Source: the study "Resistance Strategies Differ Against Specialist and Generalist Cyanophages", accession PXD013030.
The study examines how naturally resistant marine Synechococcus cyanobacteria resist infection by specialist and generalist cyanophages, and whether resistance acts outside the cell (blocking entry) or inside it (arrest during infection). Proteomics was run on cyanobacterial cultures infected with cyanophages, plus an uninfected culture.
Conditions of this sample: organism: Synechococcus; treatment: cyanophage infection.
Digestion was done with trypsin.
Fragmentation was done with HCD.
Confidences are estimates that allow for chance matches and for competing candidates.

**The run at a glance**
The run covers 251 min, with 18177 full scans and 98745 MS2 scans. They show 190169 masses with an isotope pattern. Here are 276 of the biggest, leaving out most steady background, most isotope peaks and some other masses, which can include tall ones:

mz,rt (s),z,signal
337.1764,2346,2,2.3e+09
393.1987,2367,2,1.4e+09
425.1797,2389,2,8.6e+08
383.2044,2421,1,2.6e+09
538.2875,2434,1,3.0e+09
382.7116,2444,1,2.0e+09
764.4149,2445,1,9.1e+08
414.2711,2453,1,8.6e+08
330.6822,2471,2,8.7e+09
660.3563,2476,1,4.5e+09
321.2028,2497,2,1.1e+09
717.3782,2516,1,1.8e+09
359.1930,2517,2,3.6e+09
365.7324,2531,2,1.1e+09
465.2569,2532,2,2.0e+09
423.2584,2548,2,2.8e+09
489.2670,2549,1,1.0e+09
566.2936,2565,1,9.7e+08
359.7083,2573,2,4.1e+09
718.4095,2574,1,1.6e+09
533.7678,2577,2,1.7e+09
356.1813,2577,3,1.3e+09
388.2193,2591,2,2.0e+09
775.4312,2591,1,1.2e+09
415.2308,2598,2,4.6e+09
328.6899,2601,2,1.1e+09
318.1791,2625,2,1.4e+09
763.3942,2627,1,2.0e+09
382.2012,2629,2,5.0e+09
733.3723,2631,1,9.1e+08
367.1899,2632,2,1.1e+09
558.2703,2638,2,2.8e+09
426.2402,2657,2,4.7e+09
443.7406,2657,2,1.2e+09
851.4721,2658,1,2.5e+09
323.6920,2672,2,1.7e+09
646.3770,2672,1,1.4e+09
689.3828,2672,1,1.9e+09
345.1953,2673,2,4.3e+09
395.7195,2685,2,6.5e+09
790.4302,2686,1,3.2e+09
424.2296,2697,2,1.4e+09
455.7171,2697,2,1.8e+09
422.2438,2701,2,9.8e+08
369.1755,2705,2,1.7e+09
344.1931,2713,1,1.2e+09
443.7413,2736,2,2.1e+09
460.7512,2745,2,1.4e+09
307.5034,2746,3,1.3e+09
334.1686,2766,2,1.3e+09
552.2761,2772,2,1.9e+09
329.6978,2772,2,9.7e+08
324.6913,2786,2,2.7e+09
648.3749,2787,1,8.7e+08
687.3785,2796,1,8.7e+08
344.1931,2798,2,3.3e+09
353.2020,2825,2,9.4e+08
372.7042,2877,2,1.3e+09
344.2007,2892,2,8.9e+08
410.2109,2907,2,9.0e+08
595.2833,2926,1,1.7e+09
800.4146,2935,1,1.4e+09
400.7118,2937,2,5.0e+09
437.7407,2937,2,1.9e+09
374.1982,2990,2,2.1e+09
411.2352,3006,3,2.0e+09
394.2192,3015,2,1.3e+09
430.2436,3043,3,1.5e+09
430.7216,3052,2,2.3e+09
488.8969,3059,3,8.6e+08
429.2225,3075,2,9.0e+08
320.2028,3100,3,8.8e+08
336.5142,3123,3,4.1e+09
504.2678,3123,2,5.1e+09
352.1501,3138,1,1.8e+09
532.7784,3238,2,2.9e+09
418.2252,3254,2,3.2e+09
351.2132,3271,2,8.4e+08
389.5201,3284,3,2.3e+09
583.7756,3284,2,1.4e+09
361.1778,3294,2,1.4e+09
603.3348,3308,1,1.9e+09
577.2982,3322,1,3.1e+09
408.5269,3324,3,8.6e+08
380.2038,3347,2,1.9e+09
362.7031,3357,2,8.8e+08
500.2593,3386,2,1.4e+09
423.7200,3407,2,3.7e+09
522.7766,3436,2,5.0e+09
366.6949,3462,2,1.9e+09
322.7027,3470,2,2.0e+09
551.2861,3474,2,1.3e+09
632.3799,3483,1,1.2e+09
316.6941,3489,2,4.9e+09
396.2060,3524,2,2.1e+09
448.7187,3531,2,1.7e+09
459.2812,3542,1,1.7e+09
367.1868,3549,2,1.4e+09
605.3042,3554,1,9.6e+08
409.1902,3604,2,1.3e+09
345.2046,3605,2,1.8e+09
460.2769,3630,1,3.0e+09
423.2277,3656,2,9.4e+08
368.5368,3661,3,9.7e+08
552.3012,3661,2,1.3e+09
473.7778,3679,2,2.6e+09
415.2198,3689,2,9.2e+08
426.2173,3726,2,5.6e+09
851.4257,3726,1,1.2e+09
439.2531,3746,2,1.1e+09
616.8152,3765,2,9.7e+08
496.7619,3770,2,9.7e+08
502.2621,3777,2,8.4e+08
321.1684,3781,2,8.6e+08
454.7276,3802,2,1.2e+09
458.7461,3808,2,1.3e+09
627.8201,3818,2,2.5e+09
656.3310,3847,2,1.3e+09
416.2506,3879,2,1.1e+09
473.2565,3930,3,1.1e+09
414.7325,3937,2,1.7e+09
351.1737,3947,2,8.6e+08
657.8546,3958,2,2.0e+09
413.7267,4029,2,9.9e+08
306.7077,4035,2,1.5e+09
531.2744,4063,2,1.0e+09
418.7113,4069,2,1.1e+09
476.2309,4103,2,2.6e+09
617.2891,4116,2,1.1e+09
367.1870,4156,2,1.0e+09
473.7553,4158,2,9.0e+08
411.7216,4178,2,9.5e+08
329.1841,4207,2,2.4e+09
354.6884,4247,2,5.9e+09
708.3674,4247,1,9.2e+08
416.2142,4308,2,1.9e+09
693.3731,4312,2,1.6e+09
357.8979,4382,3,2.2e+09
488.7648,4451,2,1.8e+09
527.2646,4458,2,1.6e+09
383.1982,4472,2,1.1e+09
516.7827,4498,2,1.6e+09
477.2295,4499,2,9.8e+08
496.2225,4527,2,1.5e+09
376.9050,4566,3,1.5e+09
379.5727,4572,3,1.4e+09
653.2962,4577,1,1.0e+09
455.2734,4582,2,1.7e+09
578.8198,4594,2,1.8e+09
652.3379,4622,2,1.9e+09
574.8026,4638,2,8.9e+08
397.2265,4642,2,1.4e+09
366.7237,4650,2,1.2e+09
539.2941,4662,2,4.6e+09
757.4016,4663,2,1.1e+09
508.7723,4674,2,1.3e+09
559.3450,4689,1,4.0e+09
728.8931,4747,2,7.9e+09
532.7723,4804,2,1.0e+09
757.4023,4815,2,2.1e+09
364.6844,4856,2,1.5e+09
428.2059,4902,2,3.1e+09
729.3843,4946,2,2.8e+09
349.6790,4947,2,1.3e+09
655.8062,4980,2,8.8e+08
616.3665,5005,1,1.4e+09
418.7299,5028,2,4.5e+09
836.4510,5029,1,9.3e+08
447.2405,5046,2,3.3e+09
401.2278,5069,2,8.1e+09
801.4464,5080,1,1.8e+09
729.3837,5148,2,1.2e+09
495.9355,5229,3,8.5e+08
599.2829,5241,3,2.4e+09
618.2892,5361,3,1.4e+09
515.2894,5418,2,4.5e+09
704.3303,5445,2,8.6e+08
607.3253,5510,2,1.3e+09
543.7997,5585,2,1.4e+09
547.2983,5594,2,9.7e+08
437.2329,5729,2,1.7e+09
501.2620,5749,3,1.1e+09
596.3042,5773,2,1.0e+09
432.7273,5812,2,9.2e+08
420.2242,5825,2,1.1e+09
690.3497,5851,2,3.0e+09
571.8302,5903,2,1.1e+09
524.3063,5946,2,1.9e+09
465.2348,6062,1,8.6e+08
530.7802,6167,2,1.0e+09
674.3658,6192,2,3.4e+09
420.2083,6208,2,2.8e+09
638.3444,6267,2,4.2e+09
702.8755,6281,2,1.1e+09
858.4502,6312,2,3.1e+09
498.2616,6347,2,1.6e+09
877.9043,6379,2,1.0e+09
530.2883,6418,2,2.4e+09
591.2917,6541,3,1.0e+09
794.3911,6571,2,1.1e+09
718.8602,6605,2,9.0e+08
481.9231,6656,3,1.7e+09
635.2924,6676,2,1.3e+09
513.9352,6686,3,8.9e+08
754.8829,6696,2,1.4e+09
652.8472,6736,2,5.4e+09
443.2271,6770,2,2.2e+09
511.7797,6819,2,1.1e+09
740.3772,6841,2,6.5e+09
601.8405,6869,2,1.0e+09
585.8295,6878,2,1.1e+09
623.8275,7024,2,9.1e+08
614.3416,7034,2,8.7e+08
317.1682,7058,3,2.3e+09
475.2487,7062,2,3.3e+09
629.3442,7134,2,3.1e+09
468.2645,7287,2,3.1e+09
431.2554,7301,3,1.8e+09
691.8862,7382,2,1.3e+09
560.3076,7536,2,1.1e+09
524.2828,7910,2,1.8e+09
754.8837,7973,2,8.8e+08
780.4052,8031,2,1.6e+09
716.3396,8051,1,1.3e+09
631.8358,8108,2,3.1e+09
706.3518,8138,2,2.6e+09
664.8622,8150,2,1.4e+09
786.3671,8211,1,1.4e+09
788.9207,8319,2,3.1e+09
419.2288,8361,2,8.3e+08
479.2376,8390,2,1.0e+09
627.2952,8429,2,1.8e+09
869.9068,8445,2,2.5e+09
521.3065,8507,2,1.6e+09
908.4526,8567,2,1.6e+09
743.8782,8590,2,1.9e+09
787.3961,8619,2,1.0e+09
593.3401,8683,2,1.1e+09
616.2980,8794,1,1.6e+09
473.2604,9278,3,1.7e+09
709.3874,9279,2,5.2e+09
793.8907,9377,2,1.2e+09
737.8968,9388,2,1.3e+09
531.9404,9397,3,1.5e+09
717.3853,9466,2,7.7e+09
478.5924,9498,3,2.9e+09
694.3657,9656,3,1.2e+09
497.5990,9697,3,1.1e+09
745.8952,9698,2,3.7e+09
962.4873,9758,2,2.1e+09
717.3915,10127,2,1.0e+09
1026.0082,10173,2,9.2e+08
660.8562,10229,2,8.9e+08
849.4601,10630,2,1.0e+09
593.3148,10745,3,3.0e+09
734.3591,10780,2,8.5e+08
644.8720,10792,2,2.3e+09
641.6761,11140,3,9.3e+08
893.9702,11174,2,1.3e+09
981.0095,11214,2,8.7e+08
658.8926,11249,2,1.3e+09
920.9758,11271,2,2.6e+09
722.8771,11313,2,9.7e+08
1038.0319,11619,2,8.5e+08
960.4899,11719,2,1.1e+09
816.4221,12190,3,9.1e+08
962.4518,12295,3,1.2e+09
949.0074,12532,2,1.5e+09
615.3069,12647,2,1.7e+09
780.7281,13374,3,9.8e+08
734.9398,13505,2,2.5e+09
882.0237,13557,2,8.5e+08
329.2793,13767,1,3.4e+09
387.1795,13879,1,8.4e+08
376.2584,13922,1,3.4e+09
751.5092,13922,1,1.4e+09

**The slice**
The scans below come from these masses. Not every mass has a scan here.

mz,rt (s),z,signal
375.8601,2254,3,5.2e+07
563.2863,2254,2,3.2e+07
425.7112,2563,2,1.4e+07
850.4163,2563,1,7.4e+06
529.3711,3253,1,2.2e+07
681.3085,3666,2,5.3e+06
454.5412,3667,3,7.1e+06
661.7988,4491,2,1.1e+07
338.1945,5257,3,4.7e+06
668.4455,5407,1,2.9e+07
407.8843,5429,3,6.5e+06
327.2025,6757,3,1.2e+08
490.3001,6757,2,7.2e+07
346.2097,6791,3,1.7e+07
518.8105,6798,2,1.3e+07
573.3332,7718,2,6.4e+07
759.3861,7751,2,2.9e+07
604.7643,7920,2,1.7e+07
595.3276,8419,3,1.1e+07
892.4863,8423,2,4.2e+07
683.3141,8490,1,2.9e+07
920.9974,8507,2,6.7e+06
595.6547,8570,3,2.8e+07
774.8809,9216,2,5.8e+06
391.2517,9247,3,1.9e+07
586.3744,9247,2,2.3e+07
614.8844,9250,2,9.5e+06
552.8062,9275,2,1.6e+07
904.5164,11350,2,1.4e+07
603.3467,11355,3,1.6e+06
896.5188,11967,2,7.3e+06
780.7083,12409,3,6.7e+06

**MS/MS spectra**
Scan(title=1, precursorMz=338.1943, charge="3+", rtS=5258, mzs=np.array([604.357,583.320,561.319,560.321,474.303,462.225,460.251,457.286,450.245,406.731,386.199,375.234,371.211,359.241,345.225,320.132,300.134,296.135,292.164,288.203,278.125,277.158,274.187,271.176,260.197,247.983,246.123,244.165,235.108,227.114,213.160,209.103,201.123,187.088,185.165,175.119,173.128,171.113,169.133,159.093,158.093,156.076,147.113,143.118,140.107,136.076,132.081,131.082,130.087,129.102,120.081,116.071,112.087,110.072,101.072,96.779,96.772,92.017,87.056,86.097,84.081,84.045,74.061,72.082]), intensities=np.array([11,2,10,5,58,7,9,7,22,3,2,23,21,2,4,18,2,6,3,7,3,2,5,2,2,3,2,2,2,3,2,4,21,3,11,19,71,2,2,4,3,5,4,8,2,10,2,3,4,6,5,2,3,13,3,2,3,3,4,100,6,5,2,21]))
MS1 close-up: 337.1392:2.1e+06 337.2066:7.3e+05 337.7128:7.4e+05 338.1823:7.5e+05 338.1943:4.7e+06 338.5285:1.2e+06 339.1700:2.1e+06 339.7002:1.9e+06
Interpretation: LSAHFGRPK (99%)
Fragment ions: immonium L/I 86.097, a2 173.128, y8²⁺ 450.245, y6²⁺ 371.211, b2 201.123, immonium H 110.072, y5 604.357, y4 457.286, y1-H2O 129.102, immonium K-NH3 84.081, internal SAH 296.135, immonium F 120.081, y1 147.113, y1-NH3 130.087, internal AH 209.103, immonium R-NH3 112.087, y7²⁺ 406.731, internal SAH-H2O 278.125, y1²⁺ 74.061, y2 244.165

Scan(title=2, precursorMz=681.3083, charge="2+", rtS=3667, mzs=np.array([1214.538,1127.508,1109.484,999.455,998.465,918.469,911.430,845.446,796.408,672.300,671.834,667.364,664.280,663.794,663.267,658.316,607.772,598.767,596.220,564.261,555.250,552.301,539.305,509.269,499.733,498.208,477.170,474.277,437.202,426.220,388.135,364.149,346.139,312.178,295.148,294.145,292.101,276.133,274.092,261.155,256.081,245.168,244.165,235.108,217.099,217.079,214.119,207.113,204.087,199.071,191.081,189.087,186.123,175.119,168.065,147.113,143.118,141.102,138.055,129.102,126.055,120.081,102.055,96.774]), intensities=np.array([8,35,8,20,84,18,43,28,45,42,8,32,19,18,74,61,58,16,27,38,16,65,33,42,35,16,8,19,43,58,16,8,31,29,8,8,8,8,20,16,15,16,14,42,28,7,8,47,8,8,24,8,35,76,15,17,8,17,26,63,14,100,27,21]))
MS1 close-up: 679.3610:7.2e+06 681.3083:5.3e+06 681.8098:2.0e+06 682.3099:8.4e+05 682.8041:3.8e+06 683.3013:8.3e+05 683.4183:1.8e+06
Interpretation: FSESDEQINHR (99%)
Fragment ions: immonium F 120.081, y8 998.465, y1 175.119, y3 426.220, y10²⁺ 607.772, a2 207.113, y6 796.408, y7 911.430, b2 235.108, parent-H2O²⁺ 672.300, y9²⁺ 564.261, y8²⁺ 499.733, y9 1127.508, y4 539.305, y5 667.364, b3-H2O 346.139, y2 312.178, b2-H2O 217.099, immonium E 102.055, y9-H2O²⁺ 555.250, y10-H2O²⁺ 598.767, b3 364.149, y10 1214.538, y2-NH3 295.148

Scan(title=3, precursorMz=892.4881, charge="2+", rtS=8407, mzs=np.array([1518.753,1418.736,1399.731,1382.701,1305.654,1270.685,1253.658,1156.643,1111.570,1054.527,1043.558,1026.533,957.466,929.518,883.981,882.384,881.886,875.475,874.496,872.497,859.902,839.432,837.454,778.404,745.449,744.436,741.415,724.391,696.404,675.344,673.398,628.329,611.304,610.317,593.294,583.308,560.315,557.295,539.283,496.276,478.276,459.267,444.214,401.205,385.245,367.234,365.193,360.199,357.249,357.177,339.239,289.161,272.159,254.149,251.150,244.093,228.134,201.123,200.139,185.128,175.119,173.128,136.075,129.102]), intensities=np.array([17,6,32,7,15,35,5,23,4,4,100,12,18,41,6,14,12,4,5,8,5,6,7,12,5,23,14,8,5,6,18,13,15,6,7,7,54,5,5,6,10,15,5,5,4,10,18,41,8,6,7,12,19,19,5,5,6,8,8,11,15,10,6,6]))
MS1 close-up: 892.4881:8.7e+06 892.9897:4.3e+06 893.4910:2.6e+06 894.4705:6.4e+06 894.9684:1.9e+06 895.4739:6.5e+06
Interpretation: LASIENINGQAITVANR (99%)
Fragment ions: y10 1043.558, y5 560.315, y3 360.199, y9 929.518, y12 1270.685, y13 1399.731, y7 744.436, y11 1156.643, b3 272.159, b3-H2O 254.149, y6 673.398, y4 459.267, b6-NH3 611.304, y1 175.119, b7 741.415, b6 628.329, y2 289.161, y10-NH3 1026.533, b2 185.128, b4-H2O 367.234, internal SI-CO 173.128, b7-NH3 724.391, y8 872.497, internal NI-CO 200.139, internal SI 201.123, a4 357.249, y13-NH3 1382.701, b8-H2O 837.454, internal IEN 357.177, b5-H2O 496.276, parent-NH3²⁺ 883.981, b6-H2O 610.317, internal NI 228.134, internal ASIE 401.205, y12-NH3 1253.658, internal EN 244.093, b11 1111.570, b4 385.245

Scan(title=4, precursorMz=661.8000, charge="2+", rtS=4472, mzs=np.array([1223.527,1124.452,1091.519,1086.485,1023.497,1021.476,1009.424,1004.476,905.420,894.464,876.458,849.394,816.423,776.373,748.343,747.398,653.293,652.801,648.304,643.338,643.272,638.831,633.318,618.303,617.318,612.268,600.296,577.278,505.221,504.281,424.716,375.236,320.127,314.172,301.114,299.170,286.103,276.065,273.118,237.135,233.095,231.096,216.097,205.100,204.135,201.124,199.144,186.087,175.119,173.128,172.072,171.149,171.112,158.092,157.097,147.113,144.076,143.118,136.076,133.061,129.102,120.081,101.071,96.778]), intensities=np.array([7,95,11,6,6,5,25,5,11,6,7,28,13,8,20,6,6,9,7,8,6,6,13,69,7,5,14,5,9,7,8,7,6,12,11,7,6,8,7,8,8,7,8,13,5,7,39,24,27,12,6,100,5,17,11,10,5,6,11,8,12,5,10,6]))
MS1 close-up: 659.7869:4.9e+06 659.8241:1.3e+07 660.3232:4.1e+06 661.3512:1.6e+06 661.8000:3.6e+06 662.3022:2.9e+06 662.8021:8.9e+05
Interpretation: VVDC[+57.0215]TDEESLR (99%)
Fragment ions: a2 171.149, y9 1124.452, b2 199.144, y7 849.394, y1 175.119, y8 1009.424, y6 748.343, y1-NH3 158.092, y5 633.318, b3 314.172, internal SL-CO 173.128, parent-H2O²⁺ 652.801, y8²⁺ 505.221, internal DC[+57.0215] 276.065, y3 375.236, internal SL 201.124, y4 504.281, y10 1223.527, parent-NH3²⁺ 653.293, y10²⁺ 612.268

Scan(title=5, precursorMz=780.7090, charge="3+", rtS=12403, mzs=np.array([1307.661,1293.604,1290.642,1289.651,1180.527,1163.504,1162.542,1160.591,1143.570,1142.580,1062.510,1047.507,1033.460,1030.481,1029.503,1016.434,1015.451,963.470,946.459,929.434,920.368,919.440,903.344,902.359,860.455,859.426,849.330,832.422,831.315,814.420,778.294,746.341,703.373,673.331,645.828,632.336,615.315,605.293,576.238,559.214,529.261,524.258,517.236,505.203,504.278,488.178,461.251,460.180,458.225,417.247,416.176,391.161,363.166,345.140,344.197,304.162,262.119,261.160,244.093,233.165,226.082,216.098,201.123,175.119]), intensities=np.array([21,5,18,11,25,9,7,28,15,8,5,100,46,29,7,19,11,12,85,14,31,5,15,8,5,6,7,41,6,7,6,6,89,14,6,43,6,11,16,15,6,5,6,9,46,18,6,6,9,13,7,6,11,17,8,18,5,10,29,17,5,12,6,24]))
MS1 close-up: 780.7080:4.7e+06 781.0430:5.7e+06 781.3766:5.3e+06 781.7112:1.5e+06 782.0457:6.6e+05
Interpretation: AGDFNAN[+0.9840]SAAIFLTNEAQSLER (95%)
Fragment ions: y9 1047.507, y6 703.373, y8 946.459, b11 1033.460, y4 504.278, y5 632.336, y7 832.422, b10 920.368, y9-NH3 1030.481, b3 244.093, y10 1160.591, b12 1180.527, y1 175.119, y11 1307.661, b11-NH3 1016.434, y2 304.162, y11-NH3 1290.642, b5-NH3 488.178, internal TNE 345.140, internal IF-CO 233.165, b6 576.238, b10-NH3 903.344, b6-NH3 559.214, y10-NH3 1143.570, y8-NH3 929.434, y3 417.247, a3 216.098, y11-H2O 1289.651, b11-H2O 1015.451, a4 363.166, internal IF 261.160, b5 505.203, internal LTNE 458.225, b12-NH3 1163.504, b10-H2O 902.359, y10-H2O 1142.580, b9 849.330, internal TNEA 416.176, y9-H2O 1029.503, b8 778.294, y5-NH3 615.315, internal SL 201.123, b4 391.161, b3-H2O 226.082, b13 1293.604, y9²⁺ 524.258, internal FN 262.119

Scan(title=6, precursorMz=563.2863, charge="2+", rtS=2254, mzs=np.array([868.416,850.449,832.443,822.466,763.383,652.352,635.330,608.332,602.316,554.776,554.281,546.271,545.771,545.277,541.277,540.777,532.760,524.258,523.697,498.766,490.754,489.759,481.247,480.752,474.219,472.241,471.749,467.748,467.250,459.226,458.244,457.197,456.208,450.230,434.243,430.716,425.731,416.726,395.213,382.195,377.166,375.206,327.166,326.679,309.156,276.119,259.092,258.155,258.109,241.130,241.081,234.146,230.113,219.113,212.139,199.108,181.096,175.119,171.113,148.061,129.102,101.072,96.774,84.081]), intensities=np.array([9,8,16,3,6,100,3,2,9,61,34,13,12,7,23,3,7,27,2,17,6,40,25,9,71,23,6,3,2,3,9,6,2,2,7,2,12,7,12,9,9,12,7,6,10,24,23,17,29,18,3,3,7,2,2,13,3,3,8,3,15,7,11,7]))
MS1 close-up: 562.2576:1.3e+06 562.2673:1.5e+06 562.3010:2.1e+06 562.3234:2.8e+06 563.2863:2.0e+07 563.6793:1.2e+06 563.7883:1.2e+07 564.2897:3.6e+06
Interpretation: TRHEKPTQE (99%)
Fragment ions: b5 652.352, y4 474.219, parent-NH3²⁺ 554.776, b8²⁺ 489.759, parent-H2O²⁺ 554.281, y2-H2O 258.109, b4 524.258, b8-NH3²⁺ 481.247, y2 276.119, y2-NH3 259.092, b2-NH3 241.130, b2 258.155, b7-H2O 832.443, internal PT 199.108, b3 395.213, b7²⁺ 425.731, b6²⁺ 375.206, internal PTQ-H2O 309.156, y7 868.416, b8-H2O²⁺ 480.752, y3 377.166, y5 602.316, internal PT-CO 171.113, b7 850.449, b7-H2O²⁺ 416.726, immonium K-NH3 84.081, internal PTQ 327.166, immonium Q 101.072, internal TQ 230.113, y4-NH3 457.197, b5²⁺ 326.679, b5-NH3 635.330, internal PT-H2O 181.096, y1 148.061, y4-H2O 456.208

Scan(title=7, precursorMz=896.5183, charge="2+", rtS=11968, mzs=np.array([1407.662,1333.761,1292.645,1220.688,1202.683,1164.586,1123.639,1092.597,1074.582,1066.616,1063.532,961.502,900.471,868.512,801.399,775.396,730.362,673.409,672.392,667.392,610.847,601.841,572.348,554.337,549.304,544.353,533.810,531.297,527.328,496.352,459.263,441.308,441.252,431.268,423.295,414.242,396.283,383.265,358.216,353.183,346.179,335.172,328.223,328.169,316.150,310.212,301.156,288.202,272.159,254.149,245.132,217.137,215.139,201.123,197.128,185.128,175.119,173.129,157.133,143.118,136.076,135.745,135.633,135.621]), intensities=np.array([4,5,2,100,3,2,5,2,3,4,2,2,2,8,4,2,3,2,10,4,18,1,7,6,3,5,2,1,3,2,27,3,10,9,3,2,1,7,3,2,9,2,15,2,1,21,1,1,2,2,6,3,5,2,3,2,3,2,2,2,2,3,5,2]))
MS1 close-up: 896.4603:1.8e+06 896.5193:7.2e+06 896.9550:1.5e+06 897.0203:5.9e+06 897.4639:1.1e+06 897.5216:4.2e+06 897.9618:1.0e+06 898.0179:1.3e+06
Interpretation: LTLMIPGPTPVPESVLK (99%)
Fragment ions: y12 1220.688, b4 459.263, b3-H2O 310.212, y12²⁺ 610.847, b3 328.223, b4-H2O 441.252, y6 672.392, internal TLM 346.179, a4 431.268, y8 868.512, b5 572.348, internal LM 245.132, b5-H2O 554.337, a5 544.353, y11 1123.639, b2 215.139, y13 1333.761, y13²⁺ 667.392, y10 1066.616, internal LMI 358.216, internal PGPTPV 549.304, y12-H2O 1202.683, b2-H2O 197.128, internal LM-CO 217.137, internal TLM-H2O 328.169, internal PGPT 353.183, y10²⁺ 533.810, y12-H2O²⁺ 601.841, internal ESV 316.150

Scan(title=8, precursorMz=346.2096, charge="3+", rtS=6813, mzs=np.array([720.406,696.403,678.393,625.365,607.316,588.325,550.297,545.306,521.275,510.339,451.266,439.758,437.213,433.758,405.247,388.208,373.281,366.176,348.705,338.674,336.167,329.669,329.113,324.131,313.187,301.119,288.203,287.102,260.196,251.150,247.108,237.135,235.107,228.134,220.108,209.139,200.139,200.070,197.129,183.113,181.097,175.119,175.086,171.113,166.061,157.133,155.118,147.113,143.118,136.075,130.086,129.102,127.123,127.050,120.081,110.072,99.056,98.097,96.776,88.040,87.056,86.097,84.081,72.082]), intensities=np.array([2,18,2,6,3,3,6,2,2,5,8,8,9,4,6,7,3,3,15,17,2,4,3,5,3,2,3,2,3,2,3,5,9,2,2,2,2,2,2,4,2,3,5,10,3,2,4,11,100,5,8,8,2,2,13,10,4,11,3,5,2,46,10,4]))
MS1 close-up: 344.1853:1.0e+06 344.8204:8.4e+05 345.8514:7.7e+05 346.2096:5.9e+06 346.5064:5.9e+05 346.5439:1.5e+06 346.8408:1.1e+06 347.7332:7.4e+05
Interpretation: [+57.0215]-LGLADHLIK (85%)
Fragment ions: a1 143.118, immonium L/I 86.097, y6 696.403, y6²⁺ 348.705, y1 147.113, immonium H 110.072, immonium K-NH3 84.081, b1 171.113, internal LADH 437.213, y1-H2O 129.102, y1-NH3 130.086, y5 625.365, y7²⁺ 405.247, internal ADH 324.131, y4 510.339, immonium D 88.040, y8²⁺ 433.758, y2 260.196, internal DHL 366.176, y3 373.281, y5²⁺ 313.187, a2 200.139, b2 228.134, internal HL 251.150, y6-H2O 678.393

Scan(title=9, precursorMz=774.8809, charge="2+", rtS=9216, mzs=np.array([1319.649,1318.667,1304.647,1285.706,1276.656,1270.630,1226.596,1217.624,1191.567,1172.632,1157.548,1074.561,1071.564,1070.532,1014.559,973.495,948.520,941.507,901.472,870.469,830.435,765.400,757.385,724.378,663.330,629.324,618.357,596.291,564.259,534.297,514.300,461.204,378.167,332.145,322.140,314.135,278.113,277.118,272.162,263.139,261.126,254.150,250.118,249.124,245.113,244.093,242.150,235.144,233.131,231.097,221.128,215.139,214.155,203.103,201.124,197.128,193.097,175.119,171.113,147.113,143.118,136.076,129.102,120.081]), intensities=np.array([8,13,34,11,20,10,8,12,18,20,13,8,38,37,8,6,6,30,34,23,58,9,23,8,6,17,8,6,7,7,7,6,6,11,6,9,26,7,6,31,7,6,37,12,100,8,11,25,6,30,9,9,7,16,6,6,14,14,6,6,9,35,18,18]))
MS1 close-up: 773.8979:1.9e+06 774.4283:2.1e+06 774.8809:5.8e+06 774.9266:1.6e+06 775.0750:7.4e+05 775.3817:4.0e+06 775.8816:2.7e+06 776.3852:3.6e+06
Interpretation: TETFEALQDRIPE (99%)
Fragment ions: y2 245.113, b11 1304.647, b2 231.097, y8 941.507, y6 757.385, y7 870.469, a11 1276.656, b10 1191.567, immonium F 120.081, y5 629.324, a2 203.103, y11 1318.667, y10 1217.624, b3 332.145, b3-H2O 314.135, y4 514.300, b4-H2O 461.204, b10²⁺ 596.291, internal ETF 378.167

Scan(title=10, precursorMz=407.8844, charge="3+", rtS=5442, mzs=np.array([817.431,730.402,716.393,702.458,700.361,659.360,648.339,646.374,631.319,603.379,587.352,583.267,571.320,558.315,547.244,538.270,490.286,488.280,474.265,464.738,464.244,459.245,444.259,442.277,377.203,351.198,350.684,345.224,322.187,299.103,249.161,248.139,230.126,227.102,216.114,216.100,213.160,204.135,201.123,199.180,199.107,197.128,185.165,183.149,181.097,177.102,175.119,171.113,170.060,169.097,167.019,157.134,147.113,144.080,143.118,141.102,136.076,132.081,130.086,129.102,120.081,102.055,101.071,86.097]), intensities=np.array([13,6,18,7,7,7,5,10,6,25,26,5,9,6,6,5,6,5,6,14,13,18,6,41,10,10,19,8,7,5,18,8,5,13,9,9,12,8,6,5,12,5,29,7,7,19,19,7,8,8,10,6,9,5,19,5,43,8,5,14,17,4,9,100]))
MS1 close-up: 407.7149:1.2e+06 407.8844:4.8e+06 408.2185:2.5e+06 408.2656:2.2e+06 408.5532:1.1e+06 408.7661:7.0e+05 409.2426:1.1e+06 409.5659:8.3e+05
Interpretation: LYQSATVHFR (99%)
Fragment ions: immonium L/I 86.097, immonium Y 136.076, y1 175.119, a2 249.161, y3 459.245, immonium F 120.081, y8-NH3²⁺ 464.738, y8-H2O²⁺ 464.244, y7 817.431, immonium Q 101.071, y2 322.187, y5 659.360, y4 558.315, y6 730.402, y3²⁺ 230.126

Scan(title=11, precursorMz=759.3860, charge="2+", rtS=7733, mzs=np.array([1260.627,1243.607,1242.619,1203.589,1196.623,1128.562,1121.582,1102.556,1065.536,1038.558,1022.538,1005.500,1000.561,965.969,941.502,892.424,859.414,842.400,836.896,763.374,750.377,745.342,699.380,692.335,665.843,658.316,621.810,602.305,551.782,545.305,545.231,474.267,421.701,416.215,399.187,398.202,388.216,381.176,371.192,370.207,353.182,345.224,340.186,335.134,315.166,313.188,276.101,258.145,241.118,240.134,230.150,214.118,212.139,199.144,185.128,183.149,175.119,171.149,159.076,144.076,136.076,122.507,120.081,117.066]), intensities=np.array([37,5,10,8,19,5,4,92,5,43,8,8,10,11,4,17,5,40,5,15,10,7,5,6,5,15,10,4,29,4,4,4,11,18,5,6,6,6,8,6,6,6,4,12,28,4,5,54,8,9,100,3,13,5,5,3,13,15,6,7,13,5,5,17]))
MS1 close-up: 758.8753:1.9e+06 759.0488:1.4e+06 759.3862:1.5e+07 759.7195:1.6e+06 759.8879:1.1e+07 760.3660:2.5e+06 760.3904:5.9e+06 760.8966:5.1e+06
Interpretation: not identified

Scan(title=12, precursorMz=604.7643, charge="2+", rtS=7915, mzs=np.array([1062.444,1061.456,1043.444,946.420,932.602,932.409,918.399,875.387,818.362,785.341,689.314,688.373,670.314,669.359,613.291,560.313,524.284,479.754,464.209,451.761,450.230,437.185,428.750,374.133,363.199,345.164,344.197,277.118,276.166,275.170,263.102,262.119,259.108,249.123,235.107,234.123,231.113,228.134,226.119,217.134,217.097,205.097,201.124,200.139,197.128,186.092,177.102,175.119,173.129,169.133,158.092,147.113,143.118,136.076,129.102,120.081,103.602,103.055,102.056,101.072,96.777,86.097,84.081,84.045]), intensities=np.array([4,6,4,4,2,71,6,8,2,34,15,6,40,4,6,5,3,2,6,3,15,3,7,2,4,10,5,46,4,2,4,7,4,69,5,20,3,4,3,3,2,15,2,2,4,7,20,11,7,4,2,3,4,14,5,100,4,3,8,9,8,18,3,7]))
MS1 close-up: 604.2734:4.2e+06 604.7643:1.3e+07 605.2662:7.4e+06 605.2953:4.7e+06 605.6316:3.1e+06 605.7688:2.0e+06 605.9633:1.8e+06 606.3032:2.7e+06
Interpretation: FEFDGYSSTR (99%)
Fragment ions: immonium F 120.081, y8 932.409, a2 249.123, b2 277.118, y6 670.314, y7 785.341, y4 450.230, immonium Y 136.076, y1 175.119, immonium E 102.056, immonium E-H2O 84.045, y9 1061.456, y5 613.291, internal FD-CO 235.107, y3 363.199, internal FD 263.102, y2 276.166, y9-H2O 1043.444, b2-H2O 259.108, y1-NH3 158.092

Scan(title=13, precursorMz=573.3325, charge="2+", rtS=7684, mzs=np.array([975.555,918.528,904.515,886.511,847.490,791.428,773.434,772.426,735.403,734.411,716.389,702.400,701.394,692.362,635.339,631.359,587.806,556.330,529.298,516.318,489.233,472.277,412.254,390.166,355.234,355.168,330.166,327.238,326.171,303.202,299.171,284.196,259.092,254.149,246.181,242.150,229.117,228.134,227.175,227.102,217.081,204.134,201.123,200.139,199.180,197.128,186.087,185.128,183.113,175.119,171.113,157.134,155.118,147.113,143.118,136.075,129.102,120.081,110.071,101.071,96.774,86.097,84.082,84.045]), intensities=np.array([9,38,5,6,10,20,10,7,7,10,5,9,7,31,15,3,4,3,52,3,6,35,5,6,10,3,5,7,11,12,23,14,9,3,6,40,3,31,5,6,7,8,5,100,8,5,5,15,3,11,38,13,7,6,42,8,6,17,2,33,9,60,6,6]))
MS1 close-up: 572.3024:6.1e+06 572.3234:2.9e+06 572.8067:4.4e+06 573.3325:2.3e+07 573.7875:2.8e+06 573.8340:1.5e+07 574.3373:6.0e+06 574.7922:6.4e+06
Interpretation: [+57.0215]-AVALVYPEVK (45%); or AVALVYPE[+57.0215]VK (25%)
Same sequence; the site is what is uncertain.
Fragment ions for the first candidate: a2 200.139, immonium L/I 86.097, internal VA-CO 143.118, y8 918.528, internal VA 171.113, y4 472.277, a1 101.071, b2 228.134, b3 299.171, internal AL 185.128, y5 635.339, internal VAL 284.196, internal AL-CO 157.134, internal PEV 326.171, y6 734.411, y7 847.490, immonium Y 136.075, y1 147.113, internal PE 227.102, y2 246.181, immonium E-H2O 84.045, immonium K-NH3 84.082, internal VYPE 489.233, internal YPE 390.166, y1-H2O 129.102, b4 412.254, internal EV-CO 201.123, internal EV 229.117

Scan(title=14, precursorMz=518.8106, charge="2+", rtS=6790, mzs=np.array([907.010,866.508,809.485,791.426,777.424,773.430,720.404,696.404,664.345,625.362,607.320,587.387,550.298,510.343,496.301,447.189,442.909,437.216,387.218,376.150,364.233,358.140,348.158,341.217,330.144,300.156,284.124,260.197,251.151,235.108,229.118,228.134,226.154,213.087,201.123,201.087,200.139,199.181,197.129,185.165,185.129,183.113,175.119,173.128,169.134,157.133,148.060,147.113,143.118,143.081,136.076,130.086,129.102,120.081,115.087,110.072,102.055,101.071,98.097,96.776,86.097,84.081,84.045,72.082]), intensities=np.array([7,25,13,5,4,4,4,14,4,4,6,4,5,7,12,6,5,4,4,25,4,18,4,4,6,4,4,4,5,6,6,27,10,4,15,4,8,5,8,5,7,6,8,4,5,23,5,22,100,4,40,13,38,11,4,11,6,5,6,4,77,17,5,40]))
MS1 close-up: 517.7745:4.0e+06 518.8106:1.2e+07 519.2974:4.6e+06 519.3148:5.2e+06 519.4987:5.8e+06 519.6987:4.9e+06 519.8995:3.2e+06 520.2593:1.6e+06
Same neutral mass as scan 8, in a different charge state and at about the same time. Shared peaks include that scan's b2, y1, y2, y4, y5 and y6.
Interpretation: [+57.0215]-LGLADHLIK (85%)
Fragment ions: a1 143.118, immonium L/I 86.097, y1-H2O 129.102, b2 228.134, y8 866.508, internal LA-CO 157.133, y1 147.113, immonium K-NH3 84.081, y6 696.404, y1-NH3 130.086, y7 809.485, immonium H 110.072, a2 200.139, internal LA 185.129, y4 510.343, internal HL 251.151, internal LADH 437.216, b3 341.217, y2 260.197, internal HLI 364.233, y5 625.362, b6 664.345, internal LAD 300.156, b7 777.424

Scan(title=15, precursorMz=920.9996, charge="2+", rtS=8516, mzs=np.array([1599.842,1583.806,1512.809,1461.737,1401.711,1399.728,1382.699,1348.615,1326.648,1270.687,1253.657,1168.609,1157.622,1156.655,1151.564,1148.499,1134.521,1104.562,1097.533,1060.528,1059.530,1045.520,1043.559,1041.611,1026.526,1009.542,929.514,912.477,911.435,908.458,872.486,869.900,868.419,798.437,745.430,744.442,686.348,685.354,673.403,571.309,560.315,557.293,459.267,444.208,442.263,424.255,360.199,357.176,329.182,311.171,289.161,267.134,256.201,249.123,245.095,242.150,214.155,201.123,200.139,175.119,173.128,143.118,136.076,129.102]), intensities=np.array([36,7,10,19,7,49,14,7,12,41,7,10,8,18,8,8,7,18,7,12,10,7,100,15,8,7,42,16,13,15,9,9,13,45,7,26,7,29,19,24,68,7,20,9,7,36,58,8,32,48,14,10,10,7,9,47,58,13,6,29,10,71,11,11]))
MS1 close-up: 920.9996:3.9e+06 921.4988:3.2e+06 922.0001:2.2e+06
Against scan 3, this peptide measures about 57.02 Da heavier. The peaks in common include scan 3's y6, y7, y8, y9, y10, y11, y12 and y13. Moved by the same mass: scan 3's b2 to 242.150, b3 to 329.182, b4 to 442.263, b6 to 685.354, b7 to 798.437.
Interpretation: [+57.0215]-LASIENINGQAITVANR (60%)
Fragment ions: y10 1043.559, a1 143.118, y5 560.315, y3 360.199, a2 214.155, y13 1399.728, b3-H2O 311.171, b2 242.150, b7 798.437, y9 929.514, y12 1270.687, y15 1599.842, b4-H2O 424.255, b3 329.182, y1 175.119, b6 685.354, y7 744.442, b5 571.309, y4 459.267, y6 673.403, y11 1156.655, b8 912.477, y13-NH3 1382.699, y2 289.161, internal SI 201.123, internal SI-CO 173.128, y14 1512.809, y8 872.486, internal SIEN 444.208, internal IEN 357.176, b11-NH3 1151.564, y10-NH3 1026.526, y12-NH3 1253.657, b4 442.263

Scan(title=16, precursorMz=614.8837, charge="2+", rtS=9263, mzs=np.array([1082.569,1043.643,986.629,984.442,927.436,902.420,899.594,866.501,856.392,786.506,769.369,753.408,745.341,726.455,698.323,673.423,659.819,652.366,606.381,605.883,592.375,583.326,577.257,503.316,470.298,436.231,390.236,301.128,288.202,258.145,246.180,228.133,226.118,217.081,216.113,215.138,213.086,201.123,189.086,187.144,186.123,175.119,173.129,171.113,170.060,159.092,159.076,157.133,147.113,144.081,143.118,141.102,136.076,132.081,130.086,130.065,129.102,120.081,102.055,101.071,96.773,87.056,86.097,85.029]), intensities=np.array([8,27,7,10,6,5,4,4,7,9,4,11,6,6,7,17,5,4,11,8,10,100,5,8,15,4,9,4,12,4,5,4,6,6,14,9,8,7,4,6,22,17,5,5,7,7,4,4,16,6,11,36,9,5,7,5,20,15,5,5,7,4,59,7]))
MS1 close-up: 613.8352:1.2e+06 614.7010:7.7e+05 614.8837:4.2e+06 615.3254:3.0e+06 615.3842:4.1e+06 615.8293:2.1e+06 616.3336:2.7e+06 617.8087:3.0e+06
Interpretation: [+57.0215]-KGSLLGIIGSVK (50%); or K[+57.0215]GSLLGIIGSVK (40%)
Same sequence; the site is what is uncertain.
Fragment ions for the first candidate: immonium L/I 86.097, y11 1043.643, b1 186.123, y1-H2O 129.102, y7 673.423, y1 147.113, parent-H2O²⁺+i 606.381, y4 390.236, y8 786.506, parent-H2O²⁺ 605.883, y5 503.316, y1-NH3 130.086, y10 986.629, b7 726.455, b2-NH3 226.118, y2 246.180, y9 899.594, internal GSL 258.145

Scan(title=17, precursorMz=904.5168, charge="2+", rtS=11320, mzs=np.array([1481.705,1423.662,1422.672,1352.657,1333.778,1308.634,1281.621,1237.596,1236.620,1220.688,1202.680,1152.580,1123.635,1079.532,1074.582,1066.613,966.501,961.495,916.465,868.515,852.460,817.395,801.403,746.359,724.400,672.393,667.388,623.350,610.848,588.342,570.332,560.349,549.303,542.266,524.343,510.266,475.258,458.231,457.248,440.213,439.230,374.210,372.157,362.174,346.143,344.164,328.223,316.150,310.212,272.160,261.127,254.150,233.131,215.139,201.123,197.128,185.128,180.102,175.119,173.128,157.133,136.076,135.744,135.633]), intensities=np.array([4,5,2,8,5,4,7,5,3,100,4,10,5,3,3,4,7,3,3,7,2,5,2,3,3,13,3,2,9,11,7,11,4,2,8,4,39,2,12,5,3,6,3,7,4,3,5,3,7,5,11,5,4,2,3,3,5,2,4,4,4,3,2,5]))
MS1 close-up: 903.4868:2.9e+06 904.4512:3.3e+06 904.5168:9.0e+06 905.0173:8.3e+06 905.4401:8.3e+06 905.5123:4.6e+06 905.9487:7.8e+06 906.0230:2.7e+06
Against scan 7, the neutral mass is about 16.00 Da heavier. Shared peaks include that scan's y6, y8, y10, y11, y12, y12²⁺, y13 and y13²⁺. Shifted by that mass: scan 7's b4 to 475.258, b5 to 588.342.
Interpretation: LTLM[+15.9949]IPGPTPVPESVLK (99%)
Fragment ions: y12 1220.688, b4 475.258, y6 672.393, b4-H2O 457.248, internal LM[+15.9949] 261.127, a5 560.349, b5 588.342, y12²⁺ 610.848, b5-CH4SO 524.343, internal TLM[+15.9949] 362.174, y8 868.515, b5-H2O 570.332, b3-H2O 310.212, internal LM[+15.9949]I 374.210, y13 1333.778, y11 1123.635, b3 328.223, y10 1066.613, internal LM[+15.9949]-CO 233.131, internal PGPTPV 549.303, y12-H2O 1202.680, y13²⁺ 667.388, b7-H2O 724.400, internal ESV 316.150, internal TLM[+15.9949]-H2O 344.164, b2-H2O 197.128, b2 215.139
Probably mixed in: GASLEAEWNQTLATYR [z=2] - y1 175.119, y3 439.230, y4 510.266, y5 623.350, y7 852.460, y8 966.501, y9 1152.580, y10 1281.621, y11 1352.657, y12 1481.705

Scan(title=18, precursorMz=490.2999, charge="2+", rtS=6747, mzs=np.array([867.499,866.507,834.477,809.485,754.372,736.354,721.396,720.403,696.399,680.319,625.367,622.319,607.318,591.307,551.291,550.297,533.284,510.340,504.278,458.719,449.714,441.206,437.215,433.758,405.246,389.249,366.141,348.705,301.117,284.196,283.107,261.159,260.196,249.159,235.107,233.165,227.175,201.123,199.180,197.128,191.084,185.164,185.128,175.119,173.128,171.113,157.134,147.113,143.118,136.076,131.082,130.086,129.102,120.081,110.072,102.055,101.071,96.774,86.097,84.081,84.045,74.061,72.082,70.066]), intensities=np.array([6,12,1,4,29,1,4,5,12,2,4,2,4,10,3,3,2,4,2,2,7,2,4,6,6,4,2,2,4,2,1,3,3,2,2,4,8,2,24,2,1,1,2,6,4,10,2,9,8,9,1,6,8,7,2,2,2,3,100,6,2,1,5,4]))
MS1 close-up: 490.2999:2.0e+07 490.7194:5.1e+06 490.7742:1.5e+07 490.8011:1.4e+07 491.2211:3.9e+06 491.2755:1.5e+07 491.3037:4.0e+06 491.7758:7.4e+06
Relative to scan 14, this peptide measures about 57.02 Da lighter. The peaks in common include scan 14's y1, y2, y4, y5, y6, y7 and y8. Moved by the same mass: scan 14's b2 to 171.113, b3 to 284.196, b6 to 607.318, b7 to 720.403.
Interpretation: LGLADHLIK (99%)
Fragment ions: immonium L/I 86.097, internal LI-CO 199.180, y8 866.507, y6 696.399, b2 171.113, y1 147.113, internal LI 227.175, y1-H2O 129.102, a2 143.118, y8²⁺ 433.758, immonium K-NH3 84.081, y1-NH3 130.086, y7²⁺ 405.246, b7 720.403, y5 625.367, y4 510.340, b6 607.318, y7 809.485, internal LADH 437.215, y2 260.196, b3 284.196, immonium H 110.072, internal LA-CO 157.134, internal LA 185.128, y6²⁺ 348.705

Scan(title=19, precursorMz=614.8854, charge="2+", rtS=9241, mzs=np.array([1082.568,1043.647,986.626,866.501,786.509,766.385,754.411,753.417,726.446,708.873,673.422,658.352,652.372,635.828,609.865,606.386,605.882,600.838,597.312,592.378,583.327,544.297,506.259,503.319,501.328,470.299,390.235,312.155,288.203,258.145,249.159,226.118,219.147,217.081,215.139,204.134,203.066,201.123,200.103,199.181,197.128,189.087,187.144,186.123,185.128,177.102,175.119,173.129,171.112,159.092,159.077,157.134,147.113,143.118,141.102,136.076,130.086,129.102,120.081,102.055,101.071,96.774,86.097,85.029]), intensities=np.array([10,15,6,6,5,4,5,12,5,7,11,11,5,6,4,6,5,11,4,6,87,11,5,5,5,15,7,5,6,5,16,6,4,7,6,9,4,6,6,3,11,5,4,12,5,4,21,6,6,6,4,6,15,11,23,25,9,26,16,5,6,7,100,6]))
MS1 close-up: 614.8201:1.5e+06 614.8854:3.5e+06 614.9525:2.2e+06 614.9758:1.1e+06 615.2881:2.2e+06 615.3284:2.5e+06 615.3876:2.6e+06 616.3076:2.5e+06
Interpretation: K[+57.0215]GSLLGIIGSVK (45%); or [+57.0215]-KGSLLGIIGSVK (45%)
Same sequence; the site is what is uncertain.
Fragment ions for the first candidate: immonium L/I 86.097, y1-H2O 129.102, y11 1043.647, y1 147.113, y7 673.422, y1-NH3 130.086, y4 390.235, y10 986.626, parent-H2O²⁺+i 606.386, b2-NH3 226.118, y8 786.509, internal GSL 258.145, parent-H2O²⁺ 605.882, y5 503.319, b7 726.446

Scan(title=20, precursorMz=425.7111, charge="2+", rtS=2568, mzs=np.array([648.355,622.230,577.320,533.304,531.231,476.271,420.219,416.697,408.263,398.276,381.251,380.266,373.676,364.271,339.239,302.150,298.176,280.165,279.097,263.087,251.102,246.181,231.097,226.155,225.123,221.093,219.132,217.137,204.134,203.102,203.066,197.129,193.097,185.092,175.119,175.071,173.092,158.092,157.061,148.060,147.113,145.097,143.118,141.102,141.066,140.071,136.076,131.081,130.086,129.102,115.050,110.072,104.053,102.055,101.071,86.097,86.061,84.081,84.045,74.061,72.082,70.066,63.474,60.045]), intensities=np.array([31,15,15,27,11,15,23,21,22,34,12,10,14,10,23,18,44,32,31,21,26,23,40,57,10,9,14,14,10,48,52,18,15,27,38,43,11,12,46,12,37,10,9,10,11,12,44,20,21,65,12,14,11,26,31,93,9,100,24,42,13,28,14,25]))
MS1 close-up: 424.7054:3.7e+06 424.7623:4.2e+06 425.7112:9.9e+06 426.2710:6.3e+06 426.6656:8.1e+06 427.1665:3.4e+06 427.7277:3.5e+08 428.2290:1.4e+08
Interpretation: SDATTEVK (99%)
Fragment ions: immonium K-NH3 84.081, y1-H2O 129.102, b2 203.066, a2 175.071, immonium T 74.061, y1 147.113, y6 648.355, immonium E 102.055, a1 60.045, immonium E-H2O 84.045, y2 246.181, y1-NH3 130.086, y5 577.320, y4 476.271, immonium V 72.082

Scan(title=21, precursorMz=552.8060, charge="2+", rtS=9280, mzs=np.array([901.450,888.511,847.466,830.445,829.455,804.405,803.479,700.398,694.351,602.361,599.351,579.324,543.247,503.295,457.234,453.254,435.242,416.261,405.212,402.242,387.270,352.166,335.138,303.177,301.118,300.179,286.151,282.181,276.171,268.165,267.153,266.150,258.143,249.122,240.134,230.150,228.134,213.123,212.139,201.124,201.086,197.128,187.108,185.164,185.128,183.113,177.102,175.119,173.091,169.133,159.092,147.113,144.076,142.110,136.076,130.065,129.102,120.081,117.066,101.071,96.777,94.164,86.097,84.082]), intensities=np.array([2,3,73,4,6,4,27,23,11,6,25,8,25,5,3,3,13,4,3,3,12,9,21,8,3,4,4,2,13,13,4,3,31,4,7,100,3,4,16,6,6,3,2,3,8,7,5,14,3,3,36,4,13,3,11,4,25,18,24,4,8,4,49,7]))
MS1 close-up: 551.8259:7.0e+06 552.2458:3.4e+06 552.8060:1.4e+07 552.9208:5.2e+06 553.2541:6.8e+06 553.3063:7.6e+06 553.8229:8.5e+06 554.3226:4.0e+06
Interpretation: [+57.0215]-SLFTPDLVR (55%)
Fragment ions: a2 230.150, y7 847.466, immonium L/I 86.097, b2 258.143, y5 599.351, a1 117.066, y6 700.398, immonium F 120.081, y1 175.119, y3 387.270, b2-H2O 240.134, y7-H2O 829.455, y5²⁺ 300.179, y7-NH3 830.445, internal FT 249.122, b3 405.212

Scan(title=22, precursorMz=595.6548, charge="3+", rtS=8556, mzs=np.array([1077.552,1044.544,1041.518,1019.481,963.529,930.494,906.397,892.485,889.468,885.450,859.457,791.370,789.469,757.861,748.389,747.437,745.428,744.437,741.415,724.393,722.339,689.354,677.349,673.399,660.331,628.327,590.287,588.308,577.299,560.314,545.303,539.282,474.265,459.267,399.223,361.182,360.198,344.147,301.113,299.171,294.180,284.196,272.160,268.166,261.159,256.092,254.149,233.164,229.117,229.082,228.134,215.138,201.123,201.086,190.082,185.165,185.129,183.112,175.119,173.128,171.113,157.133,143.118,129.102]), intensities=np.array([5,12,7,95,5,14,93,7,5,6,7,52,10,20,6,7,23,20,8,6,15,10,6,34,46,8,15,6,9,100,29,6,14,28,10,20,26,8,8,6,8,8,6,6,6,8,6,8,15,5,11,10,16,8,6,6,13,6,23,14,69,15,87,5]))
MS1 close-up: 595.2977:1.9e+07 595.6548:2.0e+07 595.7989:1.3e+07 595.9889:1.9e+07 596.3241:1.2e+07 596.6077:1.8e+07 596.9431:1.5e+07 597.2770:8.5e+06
Against scan 3, this peptide measures about 0.98 Da heavier. Recurring here: scan 3's b6, b7, y1, y3, y4, y5, y6 and y7. Moved by the same mass: scan 3's y10 to 1044.544.
Interpretation: LASIENIN[+0.9840]GQAITVANR (55%); or LASIENINGQ[+0.9840]AITVANR (45%)
Same sequence; the site is what is uncertain.
Fragment ions for the first candidate: y5 560.314, y6 673.399, y4 459.267, y3 360.198, y1 175.119, y7 744.437, a2 157.133, b2 185.129, y10 1044.544, b6 628.327, internal N[+0.9840]GQ 301.113, b7 741.415, b10 1041.518, y14-H2O²⁺ 748.389, b3-H2O 254.149, b3 272.160, b7-NH3 724.393

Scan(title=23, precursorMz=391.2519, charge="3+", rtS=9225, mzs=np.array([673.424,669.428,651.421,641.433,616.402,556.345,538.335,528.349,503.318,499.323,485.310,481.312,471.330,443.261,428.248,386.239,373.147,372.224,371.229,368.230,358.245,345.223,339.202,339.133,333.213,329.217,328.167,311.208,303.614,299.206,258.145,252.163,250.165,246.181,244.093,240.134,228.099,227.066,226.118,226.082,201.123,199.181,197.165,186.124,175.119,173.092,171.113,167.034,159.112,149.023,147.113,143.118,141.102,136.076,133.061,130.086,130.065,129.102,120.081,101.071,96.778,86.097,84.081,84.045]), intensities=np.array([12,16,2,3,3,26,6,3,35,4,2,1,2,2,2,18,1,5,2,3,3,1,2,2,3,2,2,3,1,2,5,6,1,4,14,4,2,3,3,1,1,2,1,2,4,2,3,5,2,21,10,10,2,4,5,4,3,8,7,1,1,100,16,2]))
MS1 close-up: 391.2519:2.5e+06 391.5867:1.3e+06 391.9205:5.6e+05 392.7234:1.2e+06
Interpretation: KGSLLGIIGSVK (99%)
Fragment ions: immonium L/I 86.097, y5 503.318, b6 556.345, b4 386.239, b7 669.428, immonium K-NH3 84.081, y7 673.424, y1 147.113, internal LG-CO 143.118, y1-H2O 129.102, b6-H2O 538.335, y5²⁺ 252.163, y4-H2O 372.224, internal GSL 258.145, b5 499.323, y2 246.181, y1-NH3 130.086, internal GSL-H2O 240.134, internal LG 171.113, a7 641.433, a6 528.349, y3 333.213, b4-H2O 368.230, a4 358.245, y6 616.402, a5 471.330, y5-H2O 485.310, internal GSLL 371.229, b2 186.124, b7-H2O 651.421, b5-H2O 481.312, internal SL 201.123, b5²⁺ 250.165

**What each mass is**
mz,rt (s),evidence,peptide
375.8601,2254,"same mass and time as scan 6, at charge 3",TRHEKPTQE
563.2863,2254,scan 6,TRHEKPTQE
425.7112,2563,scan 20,SDATTEVK
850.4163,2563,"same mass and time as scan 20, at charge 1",SDATTEVK
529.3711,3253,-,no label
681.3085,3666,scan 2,FSESDEQINHR
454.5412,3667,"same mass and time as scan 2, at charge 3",FSESDEQINHR
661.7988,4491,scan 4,VVDC[+57.0215]TDEESLR
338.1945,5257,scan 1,LSAHFGRPK
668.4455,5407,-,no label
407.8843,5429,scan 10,LYQSATVHFR
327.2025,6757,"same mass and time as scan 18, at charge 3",LGLADHLIK
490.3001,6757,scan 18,LGLADHLIK
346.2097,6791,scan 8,[+57.0215]-LGLADHLIK
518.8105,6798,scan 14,[+57.0215]-LGLADHLIK
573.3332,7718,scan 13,[+57.0215]-AVALVYPEVK (only a guess)
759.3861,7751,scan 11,no label
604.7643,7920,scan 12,FEFDGYSSTR
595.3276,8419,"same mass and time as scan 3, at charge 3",LASIENINGQAITVANR
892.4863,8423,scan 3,LASIENINGQAITVANR
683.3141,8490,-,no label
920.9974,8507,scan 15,[+57.0215]-LASIENINGQAITVANR (uncertain)
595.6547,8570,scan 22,LASIENIN[+0.9840]GQAITVANR (site uncertain)
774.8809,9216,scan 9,TETFEALQDRIPE
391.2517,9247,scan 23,KGSLLGIIGSVK
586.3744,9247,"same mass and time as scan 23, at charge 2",KGSLLGIIGSVK
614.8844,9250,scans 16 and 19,[+57.0215]-KGSLLGIIGSVK (site uncertain)
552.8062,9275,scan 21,[+57.0215]-SLFTPDLVR (uncertain)
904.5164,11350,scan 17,LTLM[+15.9949]IPGPTPVPESVLK
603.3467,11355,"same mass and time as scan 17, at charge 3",LTLM[+15.9949]IPGPTPVPESVLK
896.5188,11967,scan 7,LTLMIPGPTPVPESVLK
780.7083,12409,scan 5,AGDFNAN[+0.9840]SAAIFLTNEAQSLER